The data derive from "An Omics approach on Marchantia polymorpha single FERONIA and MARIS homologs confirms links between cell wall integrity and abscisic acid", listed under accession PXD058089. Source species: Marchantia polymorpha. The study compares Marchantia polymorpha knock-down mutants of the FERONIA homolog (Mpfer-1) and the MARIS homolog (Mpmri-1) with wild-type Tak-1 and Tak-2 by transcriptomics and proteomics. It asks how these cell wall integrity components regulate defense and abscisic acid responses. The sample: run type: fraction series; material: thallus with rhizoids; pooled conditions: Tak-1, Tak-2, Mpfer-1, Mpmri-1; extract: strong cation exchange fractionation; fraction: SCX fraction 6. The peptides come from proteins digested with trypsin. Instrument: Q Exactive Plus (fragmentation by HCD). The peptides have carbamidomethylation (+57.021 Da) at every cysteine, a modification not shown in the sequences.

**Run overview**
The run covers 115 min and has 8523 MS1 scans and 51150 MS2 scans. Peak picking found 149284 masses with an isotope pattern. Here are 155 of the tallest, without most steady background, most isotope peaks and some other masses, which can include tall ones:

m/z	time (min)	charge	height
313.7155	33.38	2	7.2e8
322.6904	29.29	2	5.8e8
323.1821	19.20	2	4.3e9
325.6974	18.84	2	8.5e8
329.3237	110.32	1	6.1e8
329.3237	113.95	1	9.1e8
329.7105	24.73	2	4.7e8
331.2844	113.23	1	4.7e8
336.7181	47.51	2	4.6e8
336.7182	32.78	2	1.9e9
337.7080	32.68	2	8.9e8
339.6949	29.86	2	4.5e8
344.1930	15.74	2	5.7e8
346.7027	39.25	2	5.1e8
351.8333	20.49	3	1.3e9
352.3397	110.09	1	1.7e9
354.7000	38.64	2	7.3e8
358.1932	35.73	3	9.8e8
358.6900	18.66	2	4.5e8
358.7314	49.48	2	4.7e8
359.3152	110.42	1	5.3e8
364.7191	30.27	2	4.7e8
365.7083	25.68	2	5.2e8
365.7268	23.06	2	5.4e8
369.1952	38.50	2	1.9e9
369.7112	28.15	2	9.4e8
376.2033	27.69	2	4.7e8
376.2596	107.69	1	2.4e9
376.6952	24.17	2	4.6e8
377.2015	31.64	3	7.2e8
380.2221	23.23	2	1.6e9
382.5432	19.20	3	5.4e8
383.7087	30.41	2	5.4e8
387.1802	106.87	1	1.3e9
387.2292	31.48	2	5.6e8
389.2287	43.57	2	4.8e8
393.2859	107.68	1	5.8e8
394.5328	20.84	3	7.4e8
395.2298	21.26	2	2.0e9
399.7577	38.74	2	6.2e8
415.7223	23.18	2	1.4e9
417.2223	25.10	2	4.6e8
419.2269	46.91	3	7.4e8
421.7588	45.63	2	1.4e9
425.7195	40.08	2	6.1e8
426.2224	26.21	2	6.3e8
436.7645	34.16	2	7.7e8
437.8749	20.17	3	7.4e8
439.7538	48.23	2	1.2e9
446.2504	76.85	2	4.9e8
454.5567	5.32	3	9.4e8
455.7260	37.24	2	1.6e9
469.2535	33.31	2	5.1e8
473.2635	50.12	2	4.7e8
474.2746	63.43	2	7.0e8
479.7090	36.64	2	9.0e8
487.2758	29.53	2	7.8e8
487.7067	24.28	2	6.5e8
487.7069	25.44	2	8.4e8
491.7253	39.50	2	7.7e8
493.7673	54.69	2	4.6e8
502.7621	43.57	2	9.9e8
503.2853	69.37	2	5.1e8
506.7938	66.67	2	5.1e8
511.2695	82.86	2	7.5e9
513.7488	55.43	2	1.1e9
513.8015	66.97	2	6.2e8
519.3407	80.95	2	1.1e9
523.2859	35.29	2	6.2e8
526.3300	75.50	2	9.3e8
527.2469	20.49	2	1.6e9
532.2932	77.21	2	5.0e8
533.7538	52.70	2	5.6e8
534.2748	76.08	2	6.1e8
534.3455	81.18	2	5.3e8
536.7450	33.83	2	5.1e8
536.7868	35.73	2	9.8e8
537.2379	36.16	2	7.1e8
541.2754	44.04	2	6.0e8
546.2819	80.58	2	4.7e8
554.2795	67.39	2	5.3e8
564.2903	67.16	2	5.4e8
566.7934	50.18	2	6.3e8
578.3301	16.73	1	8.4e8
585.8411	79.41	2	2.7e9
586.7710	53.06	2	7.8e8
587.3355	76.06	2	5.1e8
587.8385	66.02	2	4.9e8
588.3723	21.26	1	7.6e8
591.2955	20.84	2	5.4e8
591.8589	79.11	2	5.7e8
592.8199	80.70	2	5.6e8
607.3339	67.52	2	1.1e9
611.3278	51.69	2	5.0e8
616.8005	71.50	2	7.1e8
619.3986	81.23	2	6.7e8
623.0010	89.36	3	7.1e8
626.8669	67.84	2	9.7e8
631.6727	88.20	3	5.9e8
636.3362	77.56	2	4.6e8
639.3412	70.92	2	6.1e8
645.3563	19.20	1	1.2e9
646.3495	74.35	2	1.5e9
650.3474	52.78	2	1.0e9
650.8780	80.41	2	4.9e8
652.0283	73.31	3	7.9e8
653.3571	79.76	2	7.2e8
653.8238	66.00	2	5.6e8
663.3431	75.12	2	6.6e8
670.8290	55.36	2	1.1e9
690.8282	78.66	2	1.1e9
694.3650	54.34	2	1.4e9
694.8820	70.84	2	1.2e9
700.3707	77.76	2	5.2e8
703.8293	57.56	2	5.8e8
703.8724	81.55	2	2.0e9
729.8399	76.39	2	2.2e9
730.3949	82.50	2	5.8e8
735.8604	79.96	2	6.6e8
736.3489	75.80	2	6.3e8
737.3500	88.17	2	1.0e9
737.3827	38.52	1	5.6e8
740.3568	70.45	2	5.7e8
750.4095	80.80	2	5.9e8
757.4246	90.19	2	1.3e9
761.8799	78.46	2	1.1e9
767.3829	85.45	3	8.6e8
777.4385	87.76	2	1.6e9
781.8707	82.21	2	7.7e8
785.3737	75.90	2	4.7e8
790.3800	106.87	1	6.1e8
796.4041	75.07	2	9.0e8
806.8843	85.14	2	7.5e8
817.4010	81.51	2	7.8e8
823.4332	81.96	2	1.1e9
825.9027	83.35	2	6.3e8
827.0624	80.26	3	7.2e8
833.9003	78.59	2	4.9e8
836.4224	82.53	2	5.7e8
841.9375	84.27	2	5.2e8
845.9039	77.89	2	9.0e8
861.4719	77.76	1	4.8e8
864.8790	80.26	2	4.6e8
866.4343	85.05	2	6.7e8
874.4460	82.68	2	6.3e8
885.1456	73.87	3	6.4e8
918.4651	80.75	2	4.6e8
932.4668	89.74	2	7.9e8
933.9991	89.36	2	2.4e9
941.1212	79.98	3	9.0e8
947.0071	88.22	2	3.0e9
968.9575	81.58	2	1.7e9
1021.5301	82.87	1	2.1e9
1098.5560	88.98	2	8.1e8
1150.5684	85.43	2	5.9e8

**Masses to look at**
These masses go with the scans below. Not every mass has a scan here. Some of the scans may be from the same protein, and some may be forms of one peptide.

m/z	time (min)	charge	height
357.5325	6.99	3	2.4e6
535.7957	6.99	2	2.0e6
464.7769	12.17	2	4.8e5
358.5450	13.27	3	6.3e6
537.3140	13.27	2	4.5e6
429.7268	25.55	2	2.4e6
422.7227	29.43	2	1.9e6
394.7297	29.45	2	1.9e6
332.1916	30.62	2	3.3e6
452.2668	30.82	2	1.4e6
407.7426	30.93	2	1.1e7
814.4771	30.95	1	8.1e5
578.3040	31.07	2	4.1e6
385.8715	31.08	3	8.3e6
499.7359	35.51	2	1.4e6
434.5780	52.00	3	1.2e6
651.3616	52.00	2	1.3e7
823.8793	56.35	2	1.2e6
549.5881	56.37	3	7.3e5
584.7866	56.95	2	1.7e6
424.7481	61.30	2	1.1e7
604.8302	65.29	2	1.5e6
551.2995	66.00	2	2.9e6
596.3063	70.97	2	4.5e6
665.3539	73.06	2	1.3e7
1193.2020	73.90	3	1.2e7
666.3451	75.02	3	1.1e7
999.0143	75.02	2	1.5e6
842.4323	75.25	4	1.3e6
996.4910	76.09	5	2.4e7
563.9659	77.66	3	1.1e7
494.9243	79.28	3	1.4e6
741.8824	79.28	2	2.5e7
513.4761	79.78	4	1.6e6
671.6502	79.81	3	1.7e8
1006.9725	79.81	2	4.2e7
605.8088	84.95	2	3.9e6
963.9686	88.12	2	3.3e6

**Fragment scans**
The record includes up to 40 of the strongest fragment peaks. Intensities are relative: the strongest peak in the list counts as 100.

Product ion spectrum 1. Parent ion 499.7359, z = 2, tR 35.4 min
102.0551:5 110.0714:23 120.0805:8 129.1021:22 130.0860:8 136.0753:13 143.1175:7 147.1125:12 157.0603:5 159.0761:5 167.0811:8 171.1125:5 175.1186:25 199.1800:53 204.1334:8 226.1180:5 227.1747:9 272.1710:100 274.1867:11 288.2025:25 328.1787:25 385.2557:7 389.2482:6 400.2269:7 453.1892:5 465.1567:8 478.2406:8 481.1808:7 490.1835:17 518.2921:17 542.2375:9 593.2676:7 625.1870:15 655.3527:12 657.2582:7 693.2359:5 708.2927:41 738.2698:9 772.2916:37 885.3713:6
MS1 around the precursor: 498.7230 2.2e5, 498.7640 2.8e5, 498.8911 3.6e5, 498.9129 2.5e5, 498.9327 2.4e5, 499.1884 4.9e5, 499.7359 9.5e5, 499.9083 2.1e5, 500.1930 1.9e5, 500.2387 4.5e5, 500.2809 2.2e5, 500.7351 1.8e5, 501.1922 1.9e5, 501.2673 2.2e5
Matches:
* LIDDGYM(+15.99)R, probability 90%
Annotation:
199.18: a2
708.29: y6-CH4SO
772.29: y6
175.12: y1
136.08: immonium Y
227.17: b2
542.24: y4
478.24: y4-CH4SO
657.26: y5
593.27: y5-CH4SO
885.37: y7

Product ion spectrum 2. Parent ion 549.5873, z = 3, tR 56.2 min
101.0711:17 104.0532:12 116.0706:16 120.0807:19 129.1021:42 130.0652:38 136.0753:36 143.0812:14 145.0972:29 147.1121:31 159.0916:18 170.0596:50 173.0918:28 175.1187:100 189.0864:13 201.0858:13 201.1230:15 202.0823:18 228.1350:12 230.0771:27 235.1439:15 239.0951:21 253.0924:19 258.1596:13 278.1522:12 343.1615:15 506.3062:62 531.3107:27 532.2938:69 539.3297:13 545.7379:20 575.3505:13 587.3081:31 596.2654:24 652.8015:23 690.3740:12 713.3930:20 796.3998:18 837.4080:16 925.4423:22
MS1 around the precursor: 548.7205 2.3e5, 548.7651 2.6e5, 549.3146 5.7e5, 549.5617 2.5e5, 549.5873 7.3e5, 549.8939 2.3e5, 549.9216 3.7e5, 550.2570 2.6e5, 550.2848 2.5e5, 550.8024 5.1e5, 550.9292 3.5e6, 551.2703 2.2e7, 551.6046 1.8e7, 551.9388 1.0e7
Matches:
* NDILTSHEAGEAMMK, probability 90%
Annotation:
129.10: y1-H2O
147.11: y1
230.08: b2
596.27: y11 2+
652.80: y12 2+
545.74: y10 2+
202.08: a2
343.16: b3
104.05: immonium M
278.15: y2

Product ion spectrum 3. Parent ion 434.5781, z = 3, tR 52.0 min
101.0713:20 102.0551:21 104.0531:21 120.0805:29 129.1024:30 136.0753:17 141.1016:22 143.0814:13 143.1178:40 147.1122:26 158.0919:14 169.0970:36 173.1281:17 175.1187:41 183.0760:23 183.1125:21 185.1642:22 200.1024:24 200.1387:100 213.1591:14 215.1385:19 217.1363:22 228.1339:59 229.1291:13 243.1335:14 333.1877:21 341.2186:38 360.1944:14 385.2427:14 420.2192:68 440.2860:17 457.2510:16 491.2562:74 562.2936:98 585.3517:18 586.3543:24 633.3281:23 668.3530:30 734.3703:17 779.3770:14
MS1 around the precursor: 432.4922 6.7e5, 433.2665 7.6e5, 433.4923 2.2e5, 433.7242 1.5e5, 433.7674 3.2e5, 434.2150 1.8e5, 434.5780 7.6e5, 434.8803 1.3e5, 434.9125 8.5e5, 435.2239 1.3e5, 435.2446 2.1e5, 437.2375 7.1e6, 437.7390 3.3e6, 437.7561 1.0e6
Matches:
* NILVQTAAASGTR, probability 99%
Annotation:
200.14: a2
562.29: y6
491.26: y5
420.22: y4
228.13: b2
175.12: y1
341.22: b3
633.33: y7
185.16: int LV-CO
333.19: y3
101.07: immonium Q
440.29: b4
213.16: int LV
158.09: y1-NH3
143.08: int AA

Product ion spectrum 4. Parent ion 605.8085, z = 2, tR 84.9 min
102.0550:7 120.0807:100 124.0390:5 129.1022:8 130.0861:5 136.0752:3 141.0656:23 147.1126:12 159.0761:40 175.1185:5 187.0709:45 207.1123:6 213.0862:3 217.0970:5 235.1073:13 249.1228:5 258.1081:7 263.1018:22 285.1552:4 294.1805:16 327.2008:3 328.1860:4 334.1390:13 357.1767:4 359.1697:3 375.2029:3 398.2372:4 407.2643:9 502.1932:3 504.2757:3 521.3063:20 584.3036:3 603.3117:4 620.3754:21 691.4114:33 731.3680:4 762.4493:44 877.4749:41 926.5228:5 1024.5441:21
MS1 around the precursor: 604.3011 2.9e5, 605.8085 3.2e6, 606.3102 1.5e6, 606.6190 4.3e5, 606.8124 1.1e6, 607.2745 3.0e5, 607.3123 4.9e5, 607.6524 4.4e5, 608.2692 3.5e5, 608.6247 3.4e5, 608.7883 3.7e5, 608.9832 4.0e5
Matches:
* GEFDAAVNLFK, probability 99%
Annotation:
120.08: immonium F
187.07: b2
762.45: y7
877.47: y8
159.08: a2
691.41: y6
263.10: int FD
1024.54: y9
620.38: y5
521.31: y4
294.18: y2
235.11: int FD-CO
334.14: b3
147.11: y1
407.26: y3
129.10: y1-H2O
102.06: immonium E
258.11: int DAA
130.09: y1-NH3
357.18: int DAAV
285.16: int AVN
398.24: int AVNL
504.28: y4-NH3
375.20: int NLF
327.20: int VNL
502.19: b5-H2O

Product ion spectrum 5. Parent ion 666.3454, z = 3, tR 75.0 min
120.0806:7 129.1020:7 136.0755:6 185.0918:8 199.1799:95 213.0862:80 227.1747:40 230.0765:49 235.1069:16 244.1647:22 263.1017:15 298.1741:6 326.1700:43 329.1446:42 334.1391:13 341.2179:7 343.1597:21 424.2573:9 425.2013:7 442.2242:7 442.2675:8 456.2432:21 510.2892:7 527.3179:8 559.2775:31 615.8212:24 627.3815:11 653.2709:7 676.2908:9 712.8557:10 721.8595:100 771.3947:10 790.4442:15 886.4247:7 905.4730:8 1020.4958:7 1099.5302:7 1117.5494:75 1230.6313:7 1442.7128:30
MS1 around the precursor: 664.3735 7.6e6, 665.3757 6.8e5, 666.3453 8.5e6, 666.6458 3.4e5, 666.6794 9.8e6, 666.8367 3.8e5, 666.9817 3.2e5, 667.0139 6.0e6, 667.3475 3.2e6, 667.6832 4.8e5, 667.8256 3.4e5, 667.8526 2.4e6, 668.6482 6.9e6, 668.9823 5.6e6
Matches:
* LLNDVPDLPDDYGKPTPK, probability 99%
Annotation:
721.86: y13 2+
199.18: a2
213.09: int PD
1117.55: y10
230.08: int ND
326.17: int PDL
329.14: int NDV
227.17: b2
559.28: y10 2+
1442.71: y13
615.82: y11 2+
244.16: y2
343.16: int LND
456.24: b4
790.44: y7
627.38: y6
771.39: y14 2+
712.86: y13-H2O 2+
424.26: y4-H2O
676.29: int PDDYGK
905.47: y8
185.09: int PD-CO
442.27: y4
1020.50: y9
1099.53: y10-H2O
1230.63: y11
129.10: y1-H2O
341.22: b3
136.08: immonium Y

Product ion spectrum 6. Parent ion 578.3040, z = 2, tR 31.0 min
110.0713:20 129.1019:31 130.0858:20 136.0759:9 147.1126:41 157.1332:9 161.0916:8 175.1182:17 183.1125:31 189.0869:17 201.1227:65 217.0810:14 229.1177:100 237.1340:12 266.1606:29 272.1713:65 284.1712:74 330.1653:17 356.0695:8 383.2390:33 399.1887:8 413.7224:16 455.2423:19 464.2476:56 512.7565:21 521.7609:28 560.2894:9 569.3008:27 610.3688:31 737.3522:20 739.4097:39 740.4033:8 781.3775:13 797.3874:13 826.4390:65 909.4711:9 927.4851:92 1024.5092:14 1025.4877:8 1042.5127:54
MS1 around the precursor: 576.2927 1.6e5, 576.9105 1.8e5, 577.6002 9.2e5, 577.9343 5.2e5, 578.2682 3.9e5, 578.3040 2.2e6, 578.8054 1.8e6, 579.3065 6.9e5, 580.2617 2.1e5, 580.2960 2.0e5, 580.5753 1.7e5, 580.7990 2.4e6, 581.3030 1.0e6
Matches:
* LDTSENIVHK, probability 99%
Annotation:
229.12: b2
927.49: y8
284.17: y2
201.12: a2
826.44: y7
464.25: y8 2+
1042.51: y9
147.11: y1
739.41: y6
383.24: y3
610.37: y5
129.10: y1-H2O
266.16: y2-H2O
521.76: y9 2+
569.30: p-H2O 2+
512.76: y9-H2O 2+
110.07: immonium H
130.09: y1-NH3
455.24: y8-H2O 2+
330.17: b3
189.09: int TS
413.72: y7 2+
1024.51: y9-H2O
217.08: int DT
237.13: int VH
909.47: y8-H2O
399.19: b4-H2O
161.09: int TS-CO
1025.49: y9-NH3

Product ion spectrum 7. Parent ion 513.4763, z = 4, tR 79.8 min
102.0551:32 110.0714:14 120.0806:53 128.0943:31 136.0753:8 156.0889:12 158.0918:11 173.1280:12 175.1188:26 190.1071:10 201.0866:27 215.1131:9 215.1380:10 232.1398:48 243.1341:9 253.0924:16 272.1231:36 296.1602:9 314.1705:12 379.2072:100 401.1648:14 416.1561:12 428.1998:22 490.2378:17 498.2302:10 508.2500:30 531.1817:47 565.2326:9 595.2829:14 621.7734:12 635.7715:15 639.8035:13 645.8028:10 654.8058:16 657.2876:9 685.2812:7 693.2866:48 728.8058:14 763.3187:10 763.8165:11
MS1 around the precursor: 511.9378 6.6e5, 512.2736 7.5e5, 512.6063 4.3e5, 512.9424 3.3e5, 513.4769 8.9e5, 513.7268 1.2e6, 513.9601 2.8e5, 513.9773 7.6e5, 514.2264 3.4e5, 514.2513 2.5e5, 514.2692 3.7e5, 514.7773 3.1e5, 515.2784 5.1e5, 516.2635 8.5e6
Matches:
* DYHDPPPSPLIDASEFGR, carrying a calcium ion in place of two protons (+37.947 Da) at an undetermined site, probability 40%
Annotation:
379.21: y3
120.08: immonium F
232.14: y2
693.29: b12 2+
531.18: b4
102.06: immonium E
508.25: y4
175.12: y1
490.24: y4-H2O
253.09: int HD
728.81: b13 2+
110.07: immonium H
595.28: y5
416.16: b3
158.09: y1-NH3
763.82: b14-H2O 2+ isotope
190.11: y3 2+
763.32: b14-H2O 2+
215.11: y2-NH3
136.08: immonium Y

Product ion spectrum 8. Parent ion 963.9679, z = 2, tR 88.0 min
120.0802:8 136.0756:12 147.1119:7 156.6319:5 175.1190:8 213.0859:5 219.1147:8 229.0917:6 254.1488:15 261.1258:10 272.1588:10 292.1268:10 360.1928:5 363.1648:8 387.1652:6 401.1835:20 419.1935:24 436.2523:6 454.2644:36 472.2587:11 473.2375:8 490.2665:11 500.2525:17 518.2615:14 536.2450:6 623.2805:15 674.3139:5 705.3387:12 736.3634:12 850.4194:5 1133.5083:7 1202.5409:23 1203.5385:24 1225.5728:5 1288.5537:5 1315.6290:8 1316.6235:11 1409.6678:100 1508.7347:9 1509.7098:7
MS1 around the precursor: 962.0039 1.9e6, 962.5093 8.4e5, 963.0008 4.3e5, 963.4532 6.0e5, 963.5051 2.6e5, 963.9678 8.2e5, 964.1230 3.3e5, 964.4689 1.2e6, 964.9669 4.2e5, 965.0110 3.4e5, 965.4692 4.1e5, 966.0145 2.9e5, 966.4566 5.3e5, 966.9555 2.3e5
Matches:
* GTLM(+15.99)VPSFDNILSGCTAK, probability 90%
Annotation:
1409.67: y13
454.26: b5-CH4SO
419.19: b4
401.18: b4-H2O
500.25: b5-H2O
623.28: y6
254.15: b3-H2O
518.26: b5
705.34: y13 2+
736.36: y7
490.27: a5
272.16: b3
261.13: int LM(+15.99)
1508.73: y14
473.24: y9-H2O 2+
120.08: immonium F
147.11: y1
536.25: y5
1225.57: y11
360.19: int LM(+15.99)V
674.31: int PSFDNI

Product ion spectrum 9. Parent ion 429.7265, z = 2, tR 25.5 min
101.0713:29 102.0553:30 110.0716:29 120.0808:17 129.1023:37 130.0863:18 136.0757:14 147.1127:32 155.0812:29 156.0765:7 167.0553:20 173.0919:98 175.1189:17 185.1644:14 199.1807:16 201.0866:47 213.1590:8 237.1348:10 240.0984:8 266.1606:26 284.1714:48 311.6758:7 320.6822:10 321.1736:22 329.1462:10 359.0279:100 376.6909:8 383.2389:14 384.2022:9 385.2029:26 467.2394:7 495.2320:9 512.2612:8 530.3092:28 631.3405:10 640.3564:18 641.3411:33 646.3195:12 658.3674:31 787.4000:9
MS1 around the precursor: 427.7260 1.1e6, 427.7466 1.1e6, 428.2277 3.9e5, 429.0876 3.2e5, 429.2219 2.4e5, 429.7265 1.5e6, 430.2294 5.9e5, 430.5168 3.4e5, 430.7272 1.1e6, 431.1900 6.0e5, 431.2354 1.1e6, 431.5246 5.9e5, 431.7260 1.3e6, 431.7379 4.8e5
Matches:
* AEQFVHK, probability 99%
Annotation:
173.09: a2
284.17: y2
201.09: b2
129.10: y1-H2O
641.34: y5-NH3
147.11: y1
658.37: y5
102.06: immonium E
110.07: immonium H
101.07: immonium Q
530.31: y4
385.20: y6-H2O 2+
266.16: y2-H2O
321.17: y5-NH3 2+
130.09: y1-NH3
120.08: immonium F
383.24: y3
329.15: b3
237.13: int VH
384.20: int FVH
512.26: int QFVH

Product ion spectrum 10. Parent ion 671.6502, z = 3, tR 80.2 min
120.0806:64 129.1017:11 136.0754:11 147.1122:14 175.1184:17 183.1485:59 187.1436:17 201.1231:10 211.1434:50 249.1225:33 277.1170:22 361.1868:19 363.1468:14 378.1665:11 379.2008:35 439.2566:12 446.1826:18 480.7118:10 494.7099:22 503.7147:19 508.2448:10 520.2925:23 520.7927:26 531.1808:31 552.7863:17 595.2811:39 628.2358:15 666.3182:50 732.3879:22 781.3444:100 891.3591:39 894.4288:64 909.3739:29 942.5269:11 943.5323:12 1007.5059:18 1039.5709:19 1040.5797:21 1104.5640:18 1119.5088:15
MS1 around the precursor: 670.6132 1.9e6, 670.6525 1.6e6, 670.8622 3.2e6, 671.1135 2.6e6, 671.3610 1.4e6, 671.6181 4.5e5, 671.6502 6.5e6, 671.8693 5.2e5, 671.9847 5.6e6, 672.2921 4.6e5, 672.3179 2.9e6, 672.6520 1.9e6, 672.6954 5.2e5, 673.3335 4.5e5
Matches:
* DYHDPPPSPLIDASEFGR, probability 99%
Annotation:
781.34: y7
120.08: immonium F
894.43: y8
183.15: int PL-CO
666.32: y6
211.14: int PL
595.28: y5
891.36: b8-H2O
249.12: int EF-CO
531.18: b4
909.37: b8
494.71: b9-H2O 2+
277.12: int EF
503.71: b9 2+
446.18: b8-H2O 2+
1104.56: y10
1007.51: y9
552.79: y10 2+
175.12: y1
1119.51: b10
628.24: b5
363.15: b6 2+
439.26: int PLID
136.08: immonium Y
508.24: y4

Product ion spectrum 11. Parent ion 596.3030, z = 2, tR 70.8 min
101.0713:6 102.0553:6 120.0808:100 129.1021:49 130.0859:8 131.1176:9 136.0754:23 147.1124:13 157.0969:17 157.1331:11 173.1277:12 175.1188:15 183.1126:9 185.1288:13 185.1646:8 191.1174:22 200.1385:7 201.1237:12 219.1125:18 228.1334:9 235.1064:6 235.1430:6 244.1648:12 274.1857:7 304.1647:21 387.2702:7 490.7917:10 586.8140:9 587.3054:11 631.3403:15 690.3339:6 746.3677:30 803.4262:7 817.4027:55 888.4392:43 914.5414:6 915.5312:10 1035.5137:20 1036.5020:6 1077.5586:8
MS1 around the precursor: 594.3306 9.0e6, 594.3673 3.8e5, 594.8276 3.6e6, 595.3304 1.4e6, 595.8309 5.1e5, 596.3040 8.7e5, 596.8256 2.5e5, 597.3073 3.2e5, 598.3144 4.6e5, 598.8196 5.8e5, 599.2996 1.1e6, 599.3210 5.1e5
Matches:
* GVFAADEDLVR, probability 99%
Annotation:
120.08: immonium F
817.40: y7
129.10: a2
888.44: y8
746.37: y6
191.12: int FA-CO
304.16: b3
1035.51: y9
219.11: int FA
157.10: b2
631.34: y5
175.12: y1
387.27: y3
274.19: y2
102.06: immonium E

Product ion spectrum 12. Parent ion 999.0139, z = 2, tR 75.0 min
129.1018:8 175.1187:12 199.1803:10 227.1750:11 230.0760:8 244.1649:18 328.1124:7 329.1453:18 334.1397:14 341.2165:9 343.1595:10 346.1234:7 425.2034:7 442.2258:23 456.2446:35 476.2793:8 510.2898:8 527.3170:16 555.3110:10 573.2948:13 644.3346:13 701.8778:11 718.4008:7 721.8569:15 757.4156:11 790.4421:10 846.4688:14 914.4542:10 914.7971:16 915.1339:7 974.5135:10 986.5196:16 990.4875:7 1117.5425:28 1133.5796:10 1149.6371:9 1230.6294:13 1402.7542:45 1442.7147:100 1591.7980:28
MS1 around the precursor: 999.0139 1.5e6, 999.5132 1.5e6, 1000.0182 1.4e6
Same neutral mass as scan 5, in a different charge state and at about the same time. Shared peaks include that scan's b3, b4, y2, y7, y10, y11, y13 and y13 2+.
Matches:
* LLNDVPDLPDDYGKPTPK, probability 90%
Annotation:
1442.71: y13
456.24: b4
1117.54: y10
442.23: int LNDV
329.15: int NDV
244.16: y2
527.32: a5
721.86: y13 2+
1230.63: y11
227.18: b2
343.16: int LND
199.18: a2
555.31: b5
790.44: y7
341.22: b3
230.08: int ND
129.10: y1-H2O
328.11: int PDD
990.49: p-NH3 2+

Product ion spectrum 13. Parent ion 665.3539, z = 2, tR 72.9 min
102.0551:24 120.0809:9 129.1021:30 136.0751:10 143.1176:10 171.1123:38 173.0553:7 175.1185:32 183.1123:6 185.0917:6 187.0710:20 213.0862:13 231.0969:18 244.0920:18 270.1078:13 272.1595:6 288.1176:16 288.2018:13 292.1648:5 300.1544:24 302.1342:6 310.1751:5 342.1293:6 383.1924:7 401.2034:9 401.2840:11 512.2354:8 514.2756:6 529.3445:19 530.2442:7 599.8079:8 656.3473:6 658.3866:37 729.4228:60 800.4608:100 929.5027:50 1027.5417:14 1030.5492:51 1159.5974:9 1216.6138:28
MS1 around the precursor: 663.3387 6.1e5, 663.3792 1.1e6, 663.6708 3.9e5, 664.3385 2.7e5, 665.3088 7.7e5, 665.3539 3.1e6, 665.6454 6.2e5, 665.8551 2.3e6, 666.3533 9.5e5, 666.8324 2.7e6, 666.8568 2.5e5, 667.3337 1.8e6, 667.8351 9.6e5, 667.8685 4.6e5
Matches:
* LGETEAAEQLLR, probability 99%
Annotation:
800.46: y7
729.42: y6
1030.55: y9
929.50: y8
171.11: b2
658.39: y5
175.12: y1
1216.61: y11
102.06: immonium E
300.15: b3
187.07: int GE
529.34: y4
231.10: int ET
288.12: int GET
213.09: int ET-H2O
270.11: int GET-H2O
288.20: y2
401.28: y3
143.12: a2
401.20: b4
1159.60: y10
512.24: b5-H2O
599.81: y11-H2O 2+
530.24: b5
383.19: b4-H2O
272.16: a3
656.35: p-H2O 2+
302.13: int TEA

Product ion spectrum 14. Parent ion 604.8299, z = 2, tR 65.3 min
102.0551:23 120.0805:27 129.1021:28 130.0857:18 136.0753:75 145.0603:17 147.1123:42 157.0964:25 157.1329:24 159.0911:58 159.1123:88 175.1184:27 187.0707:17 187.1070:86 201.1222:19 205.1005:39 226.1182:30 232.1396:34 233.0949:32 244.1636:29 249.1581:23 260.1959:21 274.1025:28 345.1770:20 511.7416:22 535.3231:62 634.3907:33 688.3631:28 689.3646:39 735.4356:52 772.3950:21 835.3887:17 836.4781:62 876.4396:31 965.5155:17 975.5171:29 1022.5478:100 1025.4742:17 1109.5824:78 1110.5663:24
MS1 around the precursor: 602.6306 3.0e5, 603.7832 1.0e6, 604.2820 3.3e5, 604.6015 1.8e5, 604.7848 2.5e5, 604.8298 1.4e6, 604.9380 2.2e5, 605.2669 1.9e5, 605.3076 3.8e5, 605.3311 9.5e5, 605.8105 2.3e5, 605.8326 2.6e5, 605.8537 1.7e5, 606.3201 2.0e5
Matches:
* VSGETTVFQLK, probability 99%
Annotation:
1022.55: y9
159.11: a2
187.11: b2
1109.58: y10
535.32: y4
836.48: y7
735.44: y6
147.11: y1
634.39: y5
226.12: b3-H2O
129.10: y1-H2O
274.10: int SGE
120.08: immonium F
102.06: immonium E
260.20: y2
201.12: int TV
130.09: y1-NH3
187.07: int GE
145.06: int SG

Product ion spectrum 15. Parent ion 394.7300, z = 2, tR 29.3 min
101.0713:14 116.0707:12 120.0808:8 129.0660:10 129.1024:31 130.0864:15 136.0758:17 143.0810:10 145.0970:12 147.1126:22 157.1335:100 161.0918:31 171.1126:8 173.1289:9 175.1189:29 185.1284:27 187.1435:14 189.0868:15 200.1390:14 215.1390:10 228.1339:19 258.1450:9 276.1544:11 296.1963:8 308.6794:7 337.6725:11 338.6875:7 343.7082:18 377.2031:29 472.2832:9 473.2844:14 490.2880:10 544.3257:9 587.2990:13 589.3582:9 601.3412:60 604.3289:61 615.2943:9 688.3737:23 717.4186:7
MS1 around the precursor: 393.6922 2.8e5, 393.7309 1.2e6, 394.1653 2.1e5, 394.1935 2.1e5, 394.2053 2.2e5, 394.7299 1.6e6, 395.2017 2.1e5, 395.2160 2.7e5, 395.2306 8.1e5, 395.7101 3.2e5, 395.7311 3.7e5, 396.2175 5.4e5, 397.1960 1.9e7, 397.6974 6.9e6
Matches:
* ALNLTEK, probability 99%
Annotation:
157.13: a2
604.33: y5
129.10: y1-H2O
377.20: y3
185.13: b2
147.11: y1
228.13: int LN
130.09: y1-NH3
200.14: int LN-CO
187.14: int LT-CO
587.30: y5-NH3
276.15: y2
215.14: int LT
490.29: y4
472.28: y4-H2O
258.15: y2-H2O
717.42: y6

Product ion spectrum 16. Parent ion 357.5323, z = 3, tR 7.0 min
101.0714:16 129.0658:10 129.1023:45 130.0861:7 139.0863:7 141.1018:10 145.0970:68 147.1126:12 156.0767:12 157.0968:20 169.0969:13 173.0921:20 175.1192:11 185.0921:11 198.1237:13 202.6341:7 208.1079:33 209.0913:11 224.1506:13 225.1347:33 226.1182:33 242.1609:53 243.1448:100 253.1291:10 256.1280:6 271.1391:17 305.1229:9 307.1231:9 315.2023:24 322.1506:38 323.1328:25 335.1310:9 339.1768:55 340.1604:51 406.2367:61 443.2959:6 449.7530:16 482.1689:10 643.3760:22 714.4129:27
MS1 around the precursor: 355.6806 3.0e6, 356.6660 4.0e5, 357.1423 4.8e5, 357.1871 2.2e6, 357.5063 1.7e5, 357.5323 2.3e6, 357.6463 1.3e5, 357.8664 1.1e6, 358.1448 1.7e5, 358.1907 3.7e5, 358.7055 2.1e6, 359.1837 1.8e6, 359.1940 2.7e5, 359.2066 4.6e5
Matches:
* TASPAAEKPAK, probability 99%
Annotation:
145.10: a2
406.24: y8 2+
129.10: y1-H2O
714.41: y7
315.20: y3
643.38: y6
173.09: b2
449.75: y9 2+
147.11: y1
130.09: y1-NH3
256.13: int ASP
443.30: y4

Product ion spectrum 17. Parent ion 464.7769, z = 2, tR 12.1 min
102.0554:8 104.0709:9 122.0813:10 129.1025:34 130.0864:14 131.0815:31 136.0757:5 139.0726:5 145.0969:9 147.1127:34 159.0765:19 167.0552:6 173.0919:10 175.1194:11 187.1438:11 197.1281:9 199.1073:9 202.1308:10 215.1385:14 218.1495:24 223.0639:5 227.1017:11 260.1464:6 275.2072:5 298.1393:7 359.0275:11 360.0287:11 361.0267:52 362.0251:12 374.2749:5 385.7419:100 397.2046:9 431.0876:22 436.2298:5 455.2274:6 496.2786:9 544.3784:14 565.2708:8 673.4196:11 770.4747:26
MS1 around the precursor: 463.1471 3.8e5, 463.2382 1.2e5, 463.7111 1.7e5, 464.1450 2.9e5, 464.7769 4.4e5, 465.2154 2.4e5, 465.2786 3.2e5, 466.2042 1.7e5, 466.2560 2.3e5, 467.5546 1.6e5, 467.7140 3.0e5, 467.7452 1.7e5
Matches:
* SAPEAVVKK, probability 99%
Annotation:
385.74: y7 2+
129.10: y1-H2O
147.11: y1
131.08: a2
770.47: y7
159.08: b2
544.38: y5
130.09: y1-NH3
227.10: int PE
673.42: y6
199.11: int PE-CO
397.20: int PEAV
496.28: int PEAVV
102.06: immonium E
298.14: int APE
374.27: y3
275.21: y2

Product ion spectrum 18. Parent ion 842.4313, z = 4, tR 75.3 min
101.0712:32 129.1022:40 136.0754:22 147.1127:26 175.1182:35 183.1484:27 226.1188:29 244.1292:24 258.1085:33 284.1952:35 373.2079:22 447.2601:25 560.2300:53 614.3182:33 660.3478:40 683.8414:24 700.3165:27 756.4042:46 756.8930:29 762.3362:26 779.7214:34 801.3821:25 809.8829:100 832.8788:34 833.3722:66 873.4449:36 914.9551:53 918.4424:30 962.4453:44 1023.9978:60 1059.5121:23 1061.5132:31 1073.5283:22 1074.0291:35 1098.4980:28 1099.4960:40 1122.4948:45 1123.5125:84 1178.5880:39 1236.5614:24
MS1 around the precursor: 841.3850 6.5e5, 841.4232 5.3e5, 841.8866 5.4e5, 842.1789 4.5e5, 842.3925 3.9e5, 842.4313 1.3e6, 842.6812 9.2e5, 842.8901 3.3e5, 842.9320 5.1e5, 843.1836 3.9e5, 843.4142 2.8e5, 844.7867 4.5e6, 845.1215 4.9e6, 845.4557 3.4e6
Matches:
* ATAVEAAPVAEPIVSMSTEPTVETKPEEKPEK at M+1, probability 90%
Annotation:
1024.00: y18 2+
914.96: y16 2+
756.40: y13 2+
129.10: y1-H2O
1178.59: y21 2+
1074.03: y19 2+ isotope
614.32: b7
226.12: b3-H2O
147.11: y1
244.13: b3
1073.53: y19 2+
373.21: y3

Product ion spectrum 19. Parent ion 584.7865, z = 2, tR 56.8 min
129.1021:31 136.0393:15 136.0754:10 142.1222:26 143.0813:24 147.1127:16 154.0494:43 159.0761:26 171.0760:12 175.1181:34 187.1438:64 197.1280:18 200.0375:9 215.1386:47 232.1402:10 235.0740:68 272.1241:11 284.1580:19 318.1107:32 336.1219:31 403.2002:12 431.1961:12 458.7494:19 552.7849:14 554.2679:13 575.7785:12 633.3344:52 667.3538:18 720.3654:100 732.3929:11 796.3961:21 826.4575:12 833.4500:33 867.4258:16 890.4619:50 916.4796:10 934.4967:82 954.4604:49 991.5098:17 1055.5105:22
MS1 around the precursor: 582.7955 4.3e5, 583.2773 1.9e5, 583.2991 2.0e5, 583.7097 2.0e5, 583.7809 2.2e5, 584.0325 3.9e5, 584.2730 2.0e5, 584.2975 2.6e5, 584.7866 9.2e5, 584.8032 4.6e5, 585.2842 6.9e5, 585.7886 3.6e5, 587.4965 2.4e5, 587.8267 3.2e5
Matches:
* SM(+15.99)TISPVFDR, probability 99%
Annotation:
720.37: y6
934.50: y8
235.07: b2
633.33: y5
175.12: y1
833.45: y7
318.11: b3-H2O
336.12: b3
284.16: int SPV
458.75: y8-H2O 2+
197.13: int PV
552.78: p-CH4SO 2+
431.20: b4-H2O
575.78: p-H2O 2+
171.08: b2-CH4SO
272.12: b3-CH4SO
916.48: y8-H2O
Probable co-eluting peptide: ITSAELM(+15.99)M(+15.99)LK (2+), giving y1 147.11, b2 215.14, y4 554.27, y5 667.35, y6 796.40, y7 867.43, y8 954.46, y9 1055.51

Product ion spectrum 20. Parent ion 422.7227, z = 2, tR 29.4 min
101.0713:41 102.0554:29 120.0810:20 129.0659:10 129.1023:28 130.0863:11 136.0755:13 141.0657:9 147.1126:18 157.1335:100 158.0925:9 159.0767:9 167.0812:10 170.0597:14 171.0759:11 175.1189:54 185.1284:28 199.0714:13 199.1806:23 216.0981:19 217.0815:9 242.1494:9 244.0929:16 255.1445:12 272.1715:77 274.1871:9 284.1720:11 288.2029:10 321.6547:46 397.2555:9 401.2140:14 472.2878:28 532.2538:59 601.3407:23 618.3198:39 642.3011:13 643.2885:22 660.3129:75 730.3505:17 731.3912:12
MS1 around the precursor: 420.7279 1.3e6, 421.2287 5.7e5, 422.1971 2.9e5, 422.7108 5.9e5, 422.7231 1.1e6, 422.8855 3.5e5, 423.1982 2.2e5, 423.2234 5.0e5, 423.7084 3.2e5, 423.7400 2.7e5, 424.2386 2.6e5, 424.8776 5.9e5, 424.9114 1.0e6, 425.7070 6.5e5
Matches:
* ALQMEPR, probability 95%
Annotation:
157.13: a2
272.17: y2
660.31: y5
532.25: y4
175.12: y1
321.65: y5-H2O 2+
101.07: immonium Q
102.06: immonium E
185.13: b2
643.29: y5-NH3
401.21: y3
642.30: y5-H2O
255.14: y2-NH3
158.09: y1-NH3
242.15: int LQ

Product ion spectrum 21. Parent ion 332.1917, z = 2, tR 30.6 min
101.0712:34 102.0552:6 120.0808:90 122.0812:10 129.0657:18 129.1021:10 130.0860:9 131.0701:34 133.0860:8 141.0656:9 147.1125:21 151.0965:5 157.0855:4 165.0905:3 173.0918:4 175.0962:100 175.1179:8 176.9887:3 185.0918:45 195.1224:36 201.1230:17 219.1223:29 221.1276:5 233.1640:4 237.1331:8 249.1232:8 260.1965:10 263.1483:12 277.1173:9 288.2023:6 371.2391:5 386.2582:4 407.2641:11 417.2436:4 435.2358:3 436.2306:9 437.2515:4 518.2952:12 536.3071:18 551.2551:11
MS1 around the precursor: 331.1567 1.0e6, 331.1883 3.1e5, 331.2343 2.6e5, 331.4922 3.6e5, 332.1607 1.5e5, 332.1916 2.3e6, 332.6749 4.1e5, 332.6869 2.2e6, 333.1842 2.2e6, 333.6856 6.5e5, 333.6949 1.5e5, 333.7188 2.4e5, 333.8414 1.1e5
Matches: no reliable match

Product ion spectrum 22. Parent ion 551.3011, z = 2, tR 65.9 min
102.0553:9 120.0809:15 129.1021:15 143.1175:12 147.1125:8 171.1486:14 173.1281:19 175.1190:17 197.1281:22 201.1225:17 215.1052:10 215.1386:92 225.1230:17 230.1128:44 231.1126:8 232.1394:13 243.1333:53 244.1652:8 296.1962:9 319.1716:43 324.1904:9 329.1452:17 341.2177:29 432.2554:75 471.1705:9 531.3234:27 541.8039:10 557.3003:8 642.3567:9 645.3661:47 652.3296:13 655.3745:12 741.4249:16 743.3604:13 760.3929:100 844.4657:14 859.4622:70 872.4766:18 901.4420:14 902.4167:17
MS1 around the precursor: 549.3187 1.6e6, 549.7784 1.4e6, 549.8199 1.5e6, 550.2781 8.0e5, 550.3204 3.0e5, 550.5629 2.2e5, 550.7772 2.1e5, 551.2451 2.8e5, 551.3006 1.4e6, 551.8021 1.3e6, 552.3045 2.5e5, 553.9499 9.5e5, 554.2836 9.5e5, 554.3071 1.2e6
Matches:
* ELVDNVLSGR, probability 99%
Annotation:
760.39: y7
215.14: a2
432.26: y4
859.46: y8
243.13: b2
645.37: y6
319.17: y3
531.32: y5
173.13: int LS-CO
175.12: y1
329.15: int VDN
201.12: int LS
225.12: b2-H2O
232.14: y2
652.33: b6-H2O
743.36: y7-NH3
324.19: b3-H2O
102.06: a1

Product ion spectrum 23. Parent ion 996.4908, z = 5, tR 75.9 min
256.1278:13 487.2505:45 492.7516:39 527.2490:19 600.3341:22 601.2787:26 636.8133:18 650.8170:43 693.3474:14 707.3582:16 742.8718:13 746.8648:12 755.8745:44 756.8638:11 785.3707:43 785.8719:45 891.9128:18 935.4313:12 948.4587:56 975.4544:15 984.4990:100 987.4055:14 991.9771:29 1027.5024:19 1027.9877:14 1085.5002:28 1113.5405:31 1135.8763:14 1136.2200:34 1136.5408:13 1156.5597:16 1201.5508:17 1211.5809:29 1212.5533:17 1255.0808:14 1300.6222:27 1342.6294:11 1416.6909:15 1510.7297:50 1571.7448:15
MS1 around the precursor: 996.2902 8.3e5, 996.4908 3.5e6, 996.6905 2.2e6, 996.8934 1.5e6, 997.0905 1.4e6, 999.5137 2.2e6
Matches: unassigned

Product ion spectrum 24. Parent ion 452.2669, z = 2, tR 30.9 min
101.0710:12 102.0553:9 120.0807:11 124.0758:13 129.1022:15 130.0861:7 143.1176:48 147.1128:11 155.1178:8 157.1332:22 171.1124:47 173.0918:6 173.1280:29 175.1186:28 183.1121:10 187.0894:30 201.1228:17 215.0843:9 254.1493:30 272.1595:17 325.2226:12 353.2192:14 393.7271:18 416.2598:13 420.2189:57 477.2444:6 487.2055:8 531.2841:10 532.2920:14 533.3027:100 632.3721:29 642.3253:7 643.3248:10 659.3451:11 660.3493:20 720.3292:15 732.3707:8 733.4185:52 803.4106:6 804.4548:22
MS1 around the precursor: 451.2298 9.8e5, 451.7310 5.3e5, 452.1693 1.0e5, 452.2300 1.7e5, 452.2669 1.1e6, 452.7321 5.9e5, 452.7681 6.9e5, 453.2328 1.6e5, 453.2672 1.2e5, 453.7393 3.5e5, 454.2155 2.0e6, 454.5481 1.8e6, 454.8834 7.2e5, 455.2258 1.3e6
Matches:
* VATVIGTSR, probability 99%
Annotation:
533.30: y5
420.22: y4
733.42: y7
143.12: a2
171.11: b2
254.15: b3-H2O
173.13: int TV-CO
632.37: y6
175.12: y1
804.45: y8
393.73: y8-H2O 2+
201.12: int TV
272.16: b3
353.22: b4-H2O
183.11: int TV-H2O
173.09: int AT

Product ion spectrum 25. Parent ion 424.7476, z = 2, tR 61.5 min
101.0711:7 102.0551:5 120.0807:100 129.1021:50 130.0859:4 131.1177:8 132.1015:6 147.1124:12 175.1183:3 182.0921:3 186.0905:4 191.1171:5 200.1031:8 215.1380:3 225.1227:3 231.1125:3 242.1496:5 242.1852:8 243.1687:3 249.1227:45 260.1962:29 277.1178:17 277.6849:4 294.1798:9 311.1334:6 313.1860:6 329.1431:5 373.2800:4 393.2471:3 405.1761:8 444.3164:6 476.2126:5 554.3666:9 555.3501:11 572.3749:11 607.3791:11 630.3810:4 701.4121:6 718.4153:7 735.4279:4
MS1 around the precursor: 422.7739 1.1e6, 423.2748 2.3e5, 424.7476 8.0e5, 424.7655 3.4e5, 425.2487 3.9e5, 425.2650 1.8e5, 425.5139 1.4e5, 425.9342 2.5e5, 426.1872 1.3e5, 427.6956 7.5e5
Matches:
* FEQAIKL, probability 99%
Annotation:
120.08: immonium F
249.12: a2
260.20: y2
277.12: b2
572.37: y5
555.35: y5-NH3
405.18: b3
200.10: int QA
242.19: y2-H2O
101.07: immonium Q
701.41: y6
313.19: int QAI
311.13: int EQA-H2O
132.10: y1
444.32: y4
476.21: b4
102.06: immonium E
329.14: int EQA
373.28: y3
243.17: y2-NH3

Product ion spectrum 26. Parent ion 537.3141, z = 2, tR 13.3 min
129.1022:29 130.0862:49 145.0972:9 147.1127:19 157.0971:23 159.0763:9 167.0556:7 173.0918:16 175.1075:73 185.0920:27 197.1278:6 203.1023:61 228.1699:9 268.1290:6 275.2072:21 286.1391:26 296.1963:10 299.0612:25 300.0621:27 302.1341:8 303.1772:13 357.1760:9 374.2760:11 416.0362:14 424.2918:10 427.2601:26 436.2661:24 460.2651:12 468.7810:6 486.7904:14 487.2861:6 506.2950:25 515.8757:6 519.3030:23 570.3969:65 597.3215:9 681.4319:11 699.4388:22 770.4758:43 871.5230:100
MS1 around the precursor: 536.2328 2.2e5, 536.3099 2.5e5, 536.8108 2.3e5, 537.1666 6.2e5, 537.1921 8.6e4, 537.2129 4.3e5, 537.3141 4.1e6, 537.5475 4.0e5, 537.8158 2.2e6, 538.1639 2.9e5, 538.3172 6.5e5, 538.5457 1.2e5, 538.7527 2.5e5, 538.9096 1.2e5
Matches:
* TTTAEPVVKK, probability 99%
Annotation:
871.52: y8
175.11: a2
570.40: y5
203.10: b2
130.09: y1-NH3
770.48: y7
129.10: y1-H2O
185.09: b2-H2O
286.14: b3-H2O
427.26: y8-H2O 2+
436.27: y8 2+
699.44: y6
275.21: y2
147.11: y1
173.09: int TA
486.79: y9 2+
374.28: y3
681.43: y6-H2O
296.20: int PVV
424.29: int PVVK
145.10: int TA-CO
228.17: int VK
357.18: b4-H2O
302.13: int TAE
197.13: int PV

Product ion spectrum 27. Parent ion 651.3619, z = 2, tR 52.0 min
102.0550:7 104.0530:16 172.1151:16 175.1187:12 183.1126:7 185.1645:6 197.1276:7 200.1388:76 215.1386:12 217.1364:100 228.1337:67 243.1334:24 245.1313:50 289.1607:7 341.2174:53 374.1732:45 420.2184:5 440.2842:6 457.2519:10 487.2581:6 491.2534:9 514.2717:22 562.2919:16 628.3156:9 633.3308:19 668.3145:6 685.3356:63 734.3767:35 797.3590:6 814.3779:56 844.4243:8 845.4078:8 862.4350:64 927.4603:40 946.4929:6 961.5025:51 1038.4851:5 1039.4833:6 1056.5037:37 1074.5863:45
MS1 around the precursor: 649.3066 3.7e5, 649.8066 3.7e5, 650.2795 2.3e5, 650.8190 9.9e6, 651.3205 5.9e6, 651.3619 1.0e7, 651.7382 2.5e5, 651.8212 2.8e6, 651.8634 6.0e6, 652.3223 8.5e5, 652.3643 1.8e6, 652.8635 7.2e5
The same neutral mass as scan 3, in a different charge state and at about the same time. The peaks in common include that scan's b2, b3, b4, y1, y4, y5, y6 and y7.
Matches:
* NILVQTAAASGTR, probability 99%
Annotation:
200.14: a2
228.13: b2
862.44: y9
341.22: b3
961.50: y10
1074.59: y11
734.38: y8
633.33: y7
562.29: y6
175.12: y1
491.25: y5
845.41: y9-NH3
844.42: y9-H2O
440.28: b4
420.22: y4
Probable co-eluting peptide: MLELEGNGPANR (2+), giving b2 245.13, y2 289.16, b3 374.17, y4 457.25, b4 487.26, y5 514.27, y6 628.32, y7 685.34, y8 814.38, y9 927.46, y10 1056.50

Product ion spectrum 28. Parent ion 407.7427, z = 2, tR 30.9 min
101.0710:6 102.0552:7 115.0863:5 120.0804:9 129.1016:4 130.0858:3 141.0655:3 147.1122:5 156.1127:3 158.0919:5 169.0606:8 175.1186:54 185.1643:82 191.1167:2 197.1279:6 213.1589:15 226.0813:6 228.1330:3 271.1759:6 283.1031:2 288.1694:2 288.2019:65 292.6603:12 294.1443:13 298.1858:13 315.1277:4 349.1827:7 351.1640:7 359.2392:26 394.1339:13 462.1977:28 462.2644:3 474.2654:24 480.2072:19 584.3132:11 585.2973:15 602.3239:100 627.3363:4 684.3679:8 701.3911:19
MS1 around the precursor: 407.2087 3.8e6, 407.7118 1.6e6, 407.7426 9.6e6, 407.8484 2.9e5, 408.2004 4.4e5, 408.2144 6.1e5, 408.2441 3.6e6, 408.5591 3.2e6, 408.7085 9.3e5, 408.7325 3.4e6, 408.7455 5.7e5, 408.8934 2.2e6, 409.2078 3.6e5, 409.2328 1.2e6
Matches:
* LVQDAIR, probability 99%
Annotation:
602.32: y5
185.16: a2
288.20: y2
175.12: y1
359.24: y3
474.27: y4
701.39: y6
213.16: b2
585.30: y5-NH3
292.66: y5-H2O 2+
584.31: y5-H2O
684.37: y6-NH3
101.07: immonium Q
271.18: y2-NH3
158.09: y1-NH3
315.13: int QDA
228.13: int VQ

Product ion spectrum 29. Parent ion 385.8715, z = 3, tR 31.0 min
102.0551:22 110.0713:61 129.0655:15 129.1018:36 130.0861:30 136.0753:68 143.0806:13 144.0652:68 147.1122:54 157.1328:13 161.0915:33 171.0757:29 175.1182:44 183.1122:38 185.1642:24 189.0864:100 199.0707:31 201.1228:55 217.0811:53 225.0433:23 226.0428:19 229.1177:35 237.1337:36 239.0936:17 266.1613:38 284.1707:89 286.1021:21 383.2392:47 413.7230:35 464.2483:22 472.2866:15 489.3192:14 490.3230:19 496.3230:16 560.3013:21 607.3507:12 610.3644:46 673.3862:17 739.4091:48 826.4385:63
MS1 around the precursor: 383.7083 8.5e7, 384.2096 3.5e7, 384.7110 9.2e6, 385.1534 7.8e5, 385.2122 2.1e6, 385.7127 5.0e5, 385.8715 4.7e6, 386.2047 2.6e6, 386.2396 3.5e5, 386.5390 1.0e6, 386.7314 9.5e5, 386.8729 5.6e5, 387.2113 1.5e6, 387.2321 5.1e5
The same neutral mass as scan 6, at another charge and at about the same time. Shared peaks include that scan's y1, y2, y3, y5, y6, y7, y7 2+ and y8 2+.
Matches:
* LDTSENIVHK, probability 99%
Annotation:
189.09: int TS
284.17: y2
826.44: y7
110.07: immonium H
201.12: a2
147.11: y1
217.08: int DT
739.41: y6
383.24: y3
610.36: y5
266.16: y2-H2O
129.10: y1-H2O
237.13: int VH
413.72: y7 2+
229.12: b2
161.09: int TS-CO
199.07: int DT-H2O
130.09: y1-NH3
171.08: int TS-H2O
464.25: y8 2+
102.06: immonium E
496.32: y4

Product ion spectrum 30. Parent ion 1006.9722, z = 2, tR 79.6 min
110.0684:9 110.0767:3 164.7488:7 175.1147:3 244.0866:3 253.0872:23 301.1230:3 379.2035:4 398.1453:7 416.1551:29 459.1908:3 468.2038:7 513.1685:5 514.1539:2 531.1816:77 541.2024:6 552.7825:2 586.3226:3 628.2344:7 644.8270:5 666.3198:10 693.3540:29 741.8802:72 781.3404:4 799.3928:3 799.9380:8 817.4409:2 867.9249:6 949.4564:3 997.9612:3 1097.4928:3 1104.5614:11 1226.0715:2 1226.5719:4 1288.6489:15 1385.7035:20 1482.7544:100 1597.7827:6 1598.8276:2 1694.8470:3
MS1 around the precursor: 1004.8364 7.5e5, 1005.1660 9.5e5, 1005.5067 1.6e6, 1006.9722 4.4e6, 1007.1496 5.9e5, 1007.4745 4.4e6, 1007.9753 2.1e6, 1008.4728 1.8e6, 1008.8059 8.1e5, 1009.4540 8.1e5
The same neutral mass as scan 10, at another charge. Recurring here: that scan's b4, b5, y6, y7, y10 and y10 2+.
Matches:
* DYHDPPPSPLIDASEFGR, probability 99%
Annotation:
1482.75: y14
531.18: b4
741.88: y14 2+
693.35: y13 2+
416.16: b3
1385.70: y13
1288.65: y12
1104.56: y10
666.32: y6
398.15: b3-H2O
628.23: b5
1597.78: y15
867.92: y16 2+
644.83: y12 2+
513.17: b4-H2O
379.20: y3
781.34: y7
949.46: y17 2+
997.96: p-H2O 2+
799.39: y15 2+
552.78: y10 2+

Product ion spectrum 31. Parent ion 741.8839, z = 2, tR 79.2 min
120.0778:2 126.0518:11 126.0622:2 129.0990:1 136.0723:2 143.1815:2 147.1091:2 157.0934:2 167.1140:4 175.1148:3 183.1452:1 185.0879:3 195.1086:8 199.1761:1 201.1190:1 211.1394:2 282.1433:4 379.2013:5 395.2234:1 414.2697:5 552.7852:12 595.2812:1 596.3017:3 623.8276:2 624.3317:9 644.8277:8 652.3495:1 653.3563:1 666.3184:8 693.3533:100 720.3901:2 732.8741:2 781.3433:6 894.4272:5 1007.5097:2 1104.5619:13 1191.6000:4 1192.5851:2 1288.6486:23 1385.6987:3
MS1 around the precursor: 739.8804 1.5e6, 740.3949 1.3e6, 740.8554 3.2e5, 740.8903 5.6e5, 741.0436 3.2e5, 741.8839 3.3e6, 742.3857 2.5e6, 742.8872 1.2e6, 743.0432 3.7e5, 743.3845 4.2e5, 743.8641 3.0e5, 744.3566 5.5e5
Against scan 10, this peptide measures about 530.18 Da lighter. Recurring here: that scan's y5, y6, y7, y8, y9 and y10 2+.
Matches:
* PPPSPLIDASEFGR, probability 99%
Annotation:
693.35: y13 2+
1288.65: y12
1104.56: b11
552.79: y10 2+
666.32: y6
644.83: y12 2+
781.34: y7
894.43: y8
282.14: int PPS
1191.60: y11
1385.70: y13
596.30: y11 2+
732.87: p-H2O 2+
1007.51: y9
595.28: y5

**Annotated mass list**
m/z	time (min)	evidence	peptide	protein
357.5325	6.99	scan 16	TASPAAEKPAK	H15 domain-containing protein (A0A176VLP1)
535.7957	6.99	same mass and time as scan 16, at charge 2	TASPAAEKPAK	H15 domain-containing protein (A0A176VLP1)
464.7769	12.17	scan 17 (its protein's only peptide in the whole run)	SAPEAVVKK	SET domain-containing protein (A0A176VX75) (rests on one peptide)
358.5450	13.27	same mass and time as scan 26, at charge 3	TTTAEPVVKK	H15 domain-containing protein (A0A176VLP1)
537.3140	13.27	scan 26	TTTAEPVVKK	H15 domain-containing protein (A0A176VLP1)
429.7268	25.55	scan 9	AEQFVHK	Uncharacterized protein (A0A176VS93)
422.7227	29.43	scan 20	ALQMEPR	Uncharacterized protein (A0AAF6B7T0)
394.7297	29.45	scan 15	ALNLTEK	MalT-like TPR region domain-containing protein (A0AAF6AR76)
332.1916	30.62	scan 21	not assigned	-
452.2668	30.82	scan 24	VATVIGTSR	Uncharacterized protein (A0A176VS93)
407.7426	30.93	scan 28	LVQDAIR	Uncharacterized protein (A0AAF6B7T0)
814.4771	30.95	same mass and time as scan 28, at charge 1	LVQDAIR	Uncharacterized protein (A0AAF6B7T0)
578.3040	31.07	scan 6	LDTSENIVHK	Uncharacterized protein (A0AAF6B7T0)
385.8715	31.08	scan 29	LDTSENIVHK	Uncharacterized protein (A0AAF6B7T0)
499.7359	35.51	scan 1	LIDDGYM(+15.99)R	Uncharacterized protein (A0AAF6B7T0)
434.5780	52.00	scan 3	NILVQTAAASGTR	Uncharacterized protein (A0A176WH10)
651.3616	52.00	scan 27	NILVQTAAASGTR	Uncharacterized protein (A0A176WH10)
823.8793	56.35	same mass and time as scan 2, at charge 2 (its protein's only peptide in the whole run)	NDILTSHEAGEAMMK	Protein-L-isoaspartate O-methyltransferase (A0A2R6W161) (rests on one peptide)
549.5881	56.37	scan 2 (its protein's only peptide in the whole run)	NDILTSHEAGEAMMK	Protein-L-isoaspartate O-methyltransferase (A0A2R6W161) (rests on one peptide)
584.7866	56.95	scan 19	SM(+15.99)TISPVFDR	Uncharacterized protein (A0AAF6B7T0)
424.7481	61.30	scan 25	FEQAIKL	Uncharacterized protein (A0AAF6B7T0)
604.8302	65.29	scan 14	VSGETTVFQLK	ubiquitinyl hydrolase 1 (A0A2R6XGL2)
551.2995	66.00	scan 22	ELVDNVLSGR	ubiquitinyl hydrolase 1 (A0A2R6XGL2)
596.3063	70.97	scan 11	GVFAADEDLVR	ubiquitinyl hydrolase 1 (A0A2R6XGL2)
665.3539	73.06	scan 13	LGETEAAEQLLR	MalT-like TPR region domain-containing protein (A0AAF6AR76)
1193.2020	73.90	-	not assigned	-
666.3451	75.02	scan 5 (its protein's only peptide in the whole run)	LLNDVPDLPDDYGKPTPK	Prokaryotic-type class I peptide chain release factors domain-containing protein (A0AAF6BIX5) (rests on one peptide)
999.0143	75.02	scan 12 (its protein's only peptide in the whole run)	LLNDVPDLPDDYGKPTPK	Prokaryotic-type class I peptide chain release factors domain-containing protein (A0AAF6BIX5) (rests on one peptide)
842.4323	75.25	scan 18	ATAVEAAPVAEPIVSMSTEPTVETKPEEKPEK at M+1	H15 domain-containing protein (A0A176VLP1)
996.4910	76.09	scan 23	not assigned	-
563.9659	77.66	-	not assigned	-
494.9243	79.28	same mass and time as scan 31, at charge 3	PPPSPLIDASEFGR	Uncharacterized protein (A0A176VS93)
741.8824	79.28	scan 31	PPPSPLIDASEFGR	Uncharacterized protein (A0A176VS93)
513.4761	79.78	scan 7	DYHDPPPSPLIDASEFGR plus a calcium ion in place of two protons (+37.947 Da), site not determined (only a guess)	Uncharacterized protein (A0A176VS93), if the peptide is right
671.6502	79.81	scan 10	DYHDPPPSPLIDASEFGR	Uncharacterized protein (A0A176VS93)
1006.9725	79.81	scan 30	DYHDPPPSPLIDASEFGR	Uncharacterized protein (A0A176VS93)
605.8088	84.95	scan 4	GEFDAAVNLFK	MalT-like TPR region domain-containing protein (A0AAF6AR76)
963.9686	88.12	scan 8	GTLM(+15.99)VPSFDNILSGCTAK	Uncharacterized protein (A0A176WH10)

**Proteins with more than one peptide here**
- Scans 1, 6, 19, 20, 25, 28 and 29: 6 peptides of Uncharacterized protein (Mp_4g08550, A0AAF6B7T0). These scans cover residues 245-254, 284-293, 339-345, 396-410 and 489-495 of its 495 residues.
- Scans 3, 8 and 27: 2 peptides of Uncharacterized protein (AXG93_3017s1400, A0A176WH10). These scans cover residues 197-209 and 316-333 of its 427 residues.
- Scans 4, 13 and 15: 3 peptides of MalT-like TPR region domain-containing protein (Mp_1g17440, A0AAF6AR76). These scans cover residues 252-263, 390-396 and 420-430 of its 657 residues.
- Scans 9, 10, 24, 30 and 31: 4 peptides of Uncharacterized protein (AXG93_3109s1020, A0A176VS93). These scans cover residues 10-34 and 56-64 of its 474 residues. Scan 7 may belong here too.
- Scans 11, 14 and 22: 3 peptides of ubiquitinyl hydrolase 1 (MARPO_0015s0043, A0A2R6XGL2). These scans cover residues 137-147, 662-671 and 1042-1052 of its 1345 residues.
- Scans 16, 18 and 26: 3 peptides of H15 domain-containing protein (AXG93_1855s1010, A0A176VLP1). These scans cover residues 2-33, 146-155 and 219-229 of its 299 residues.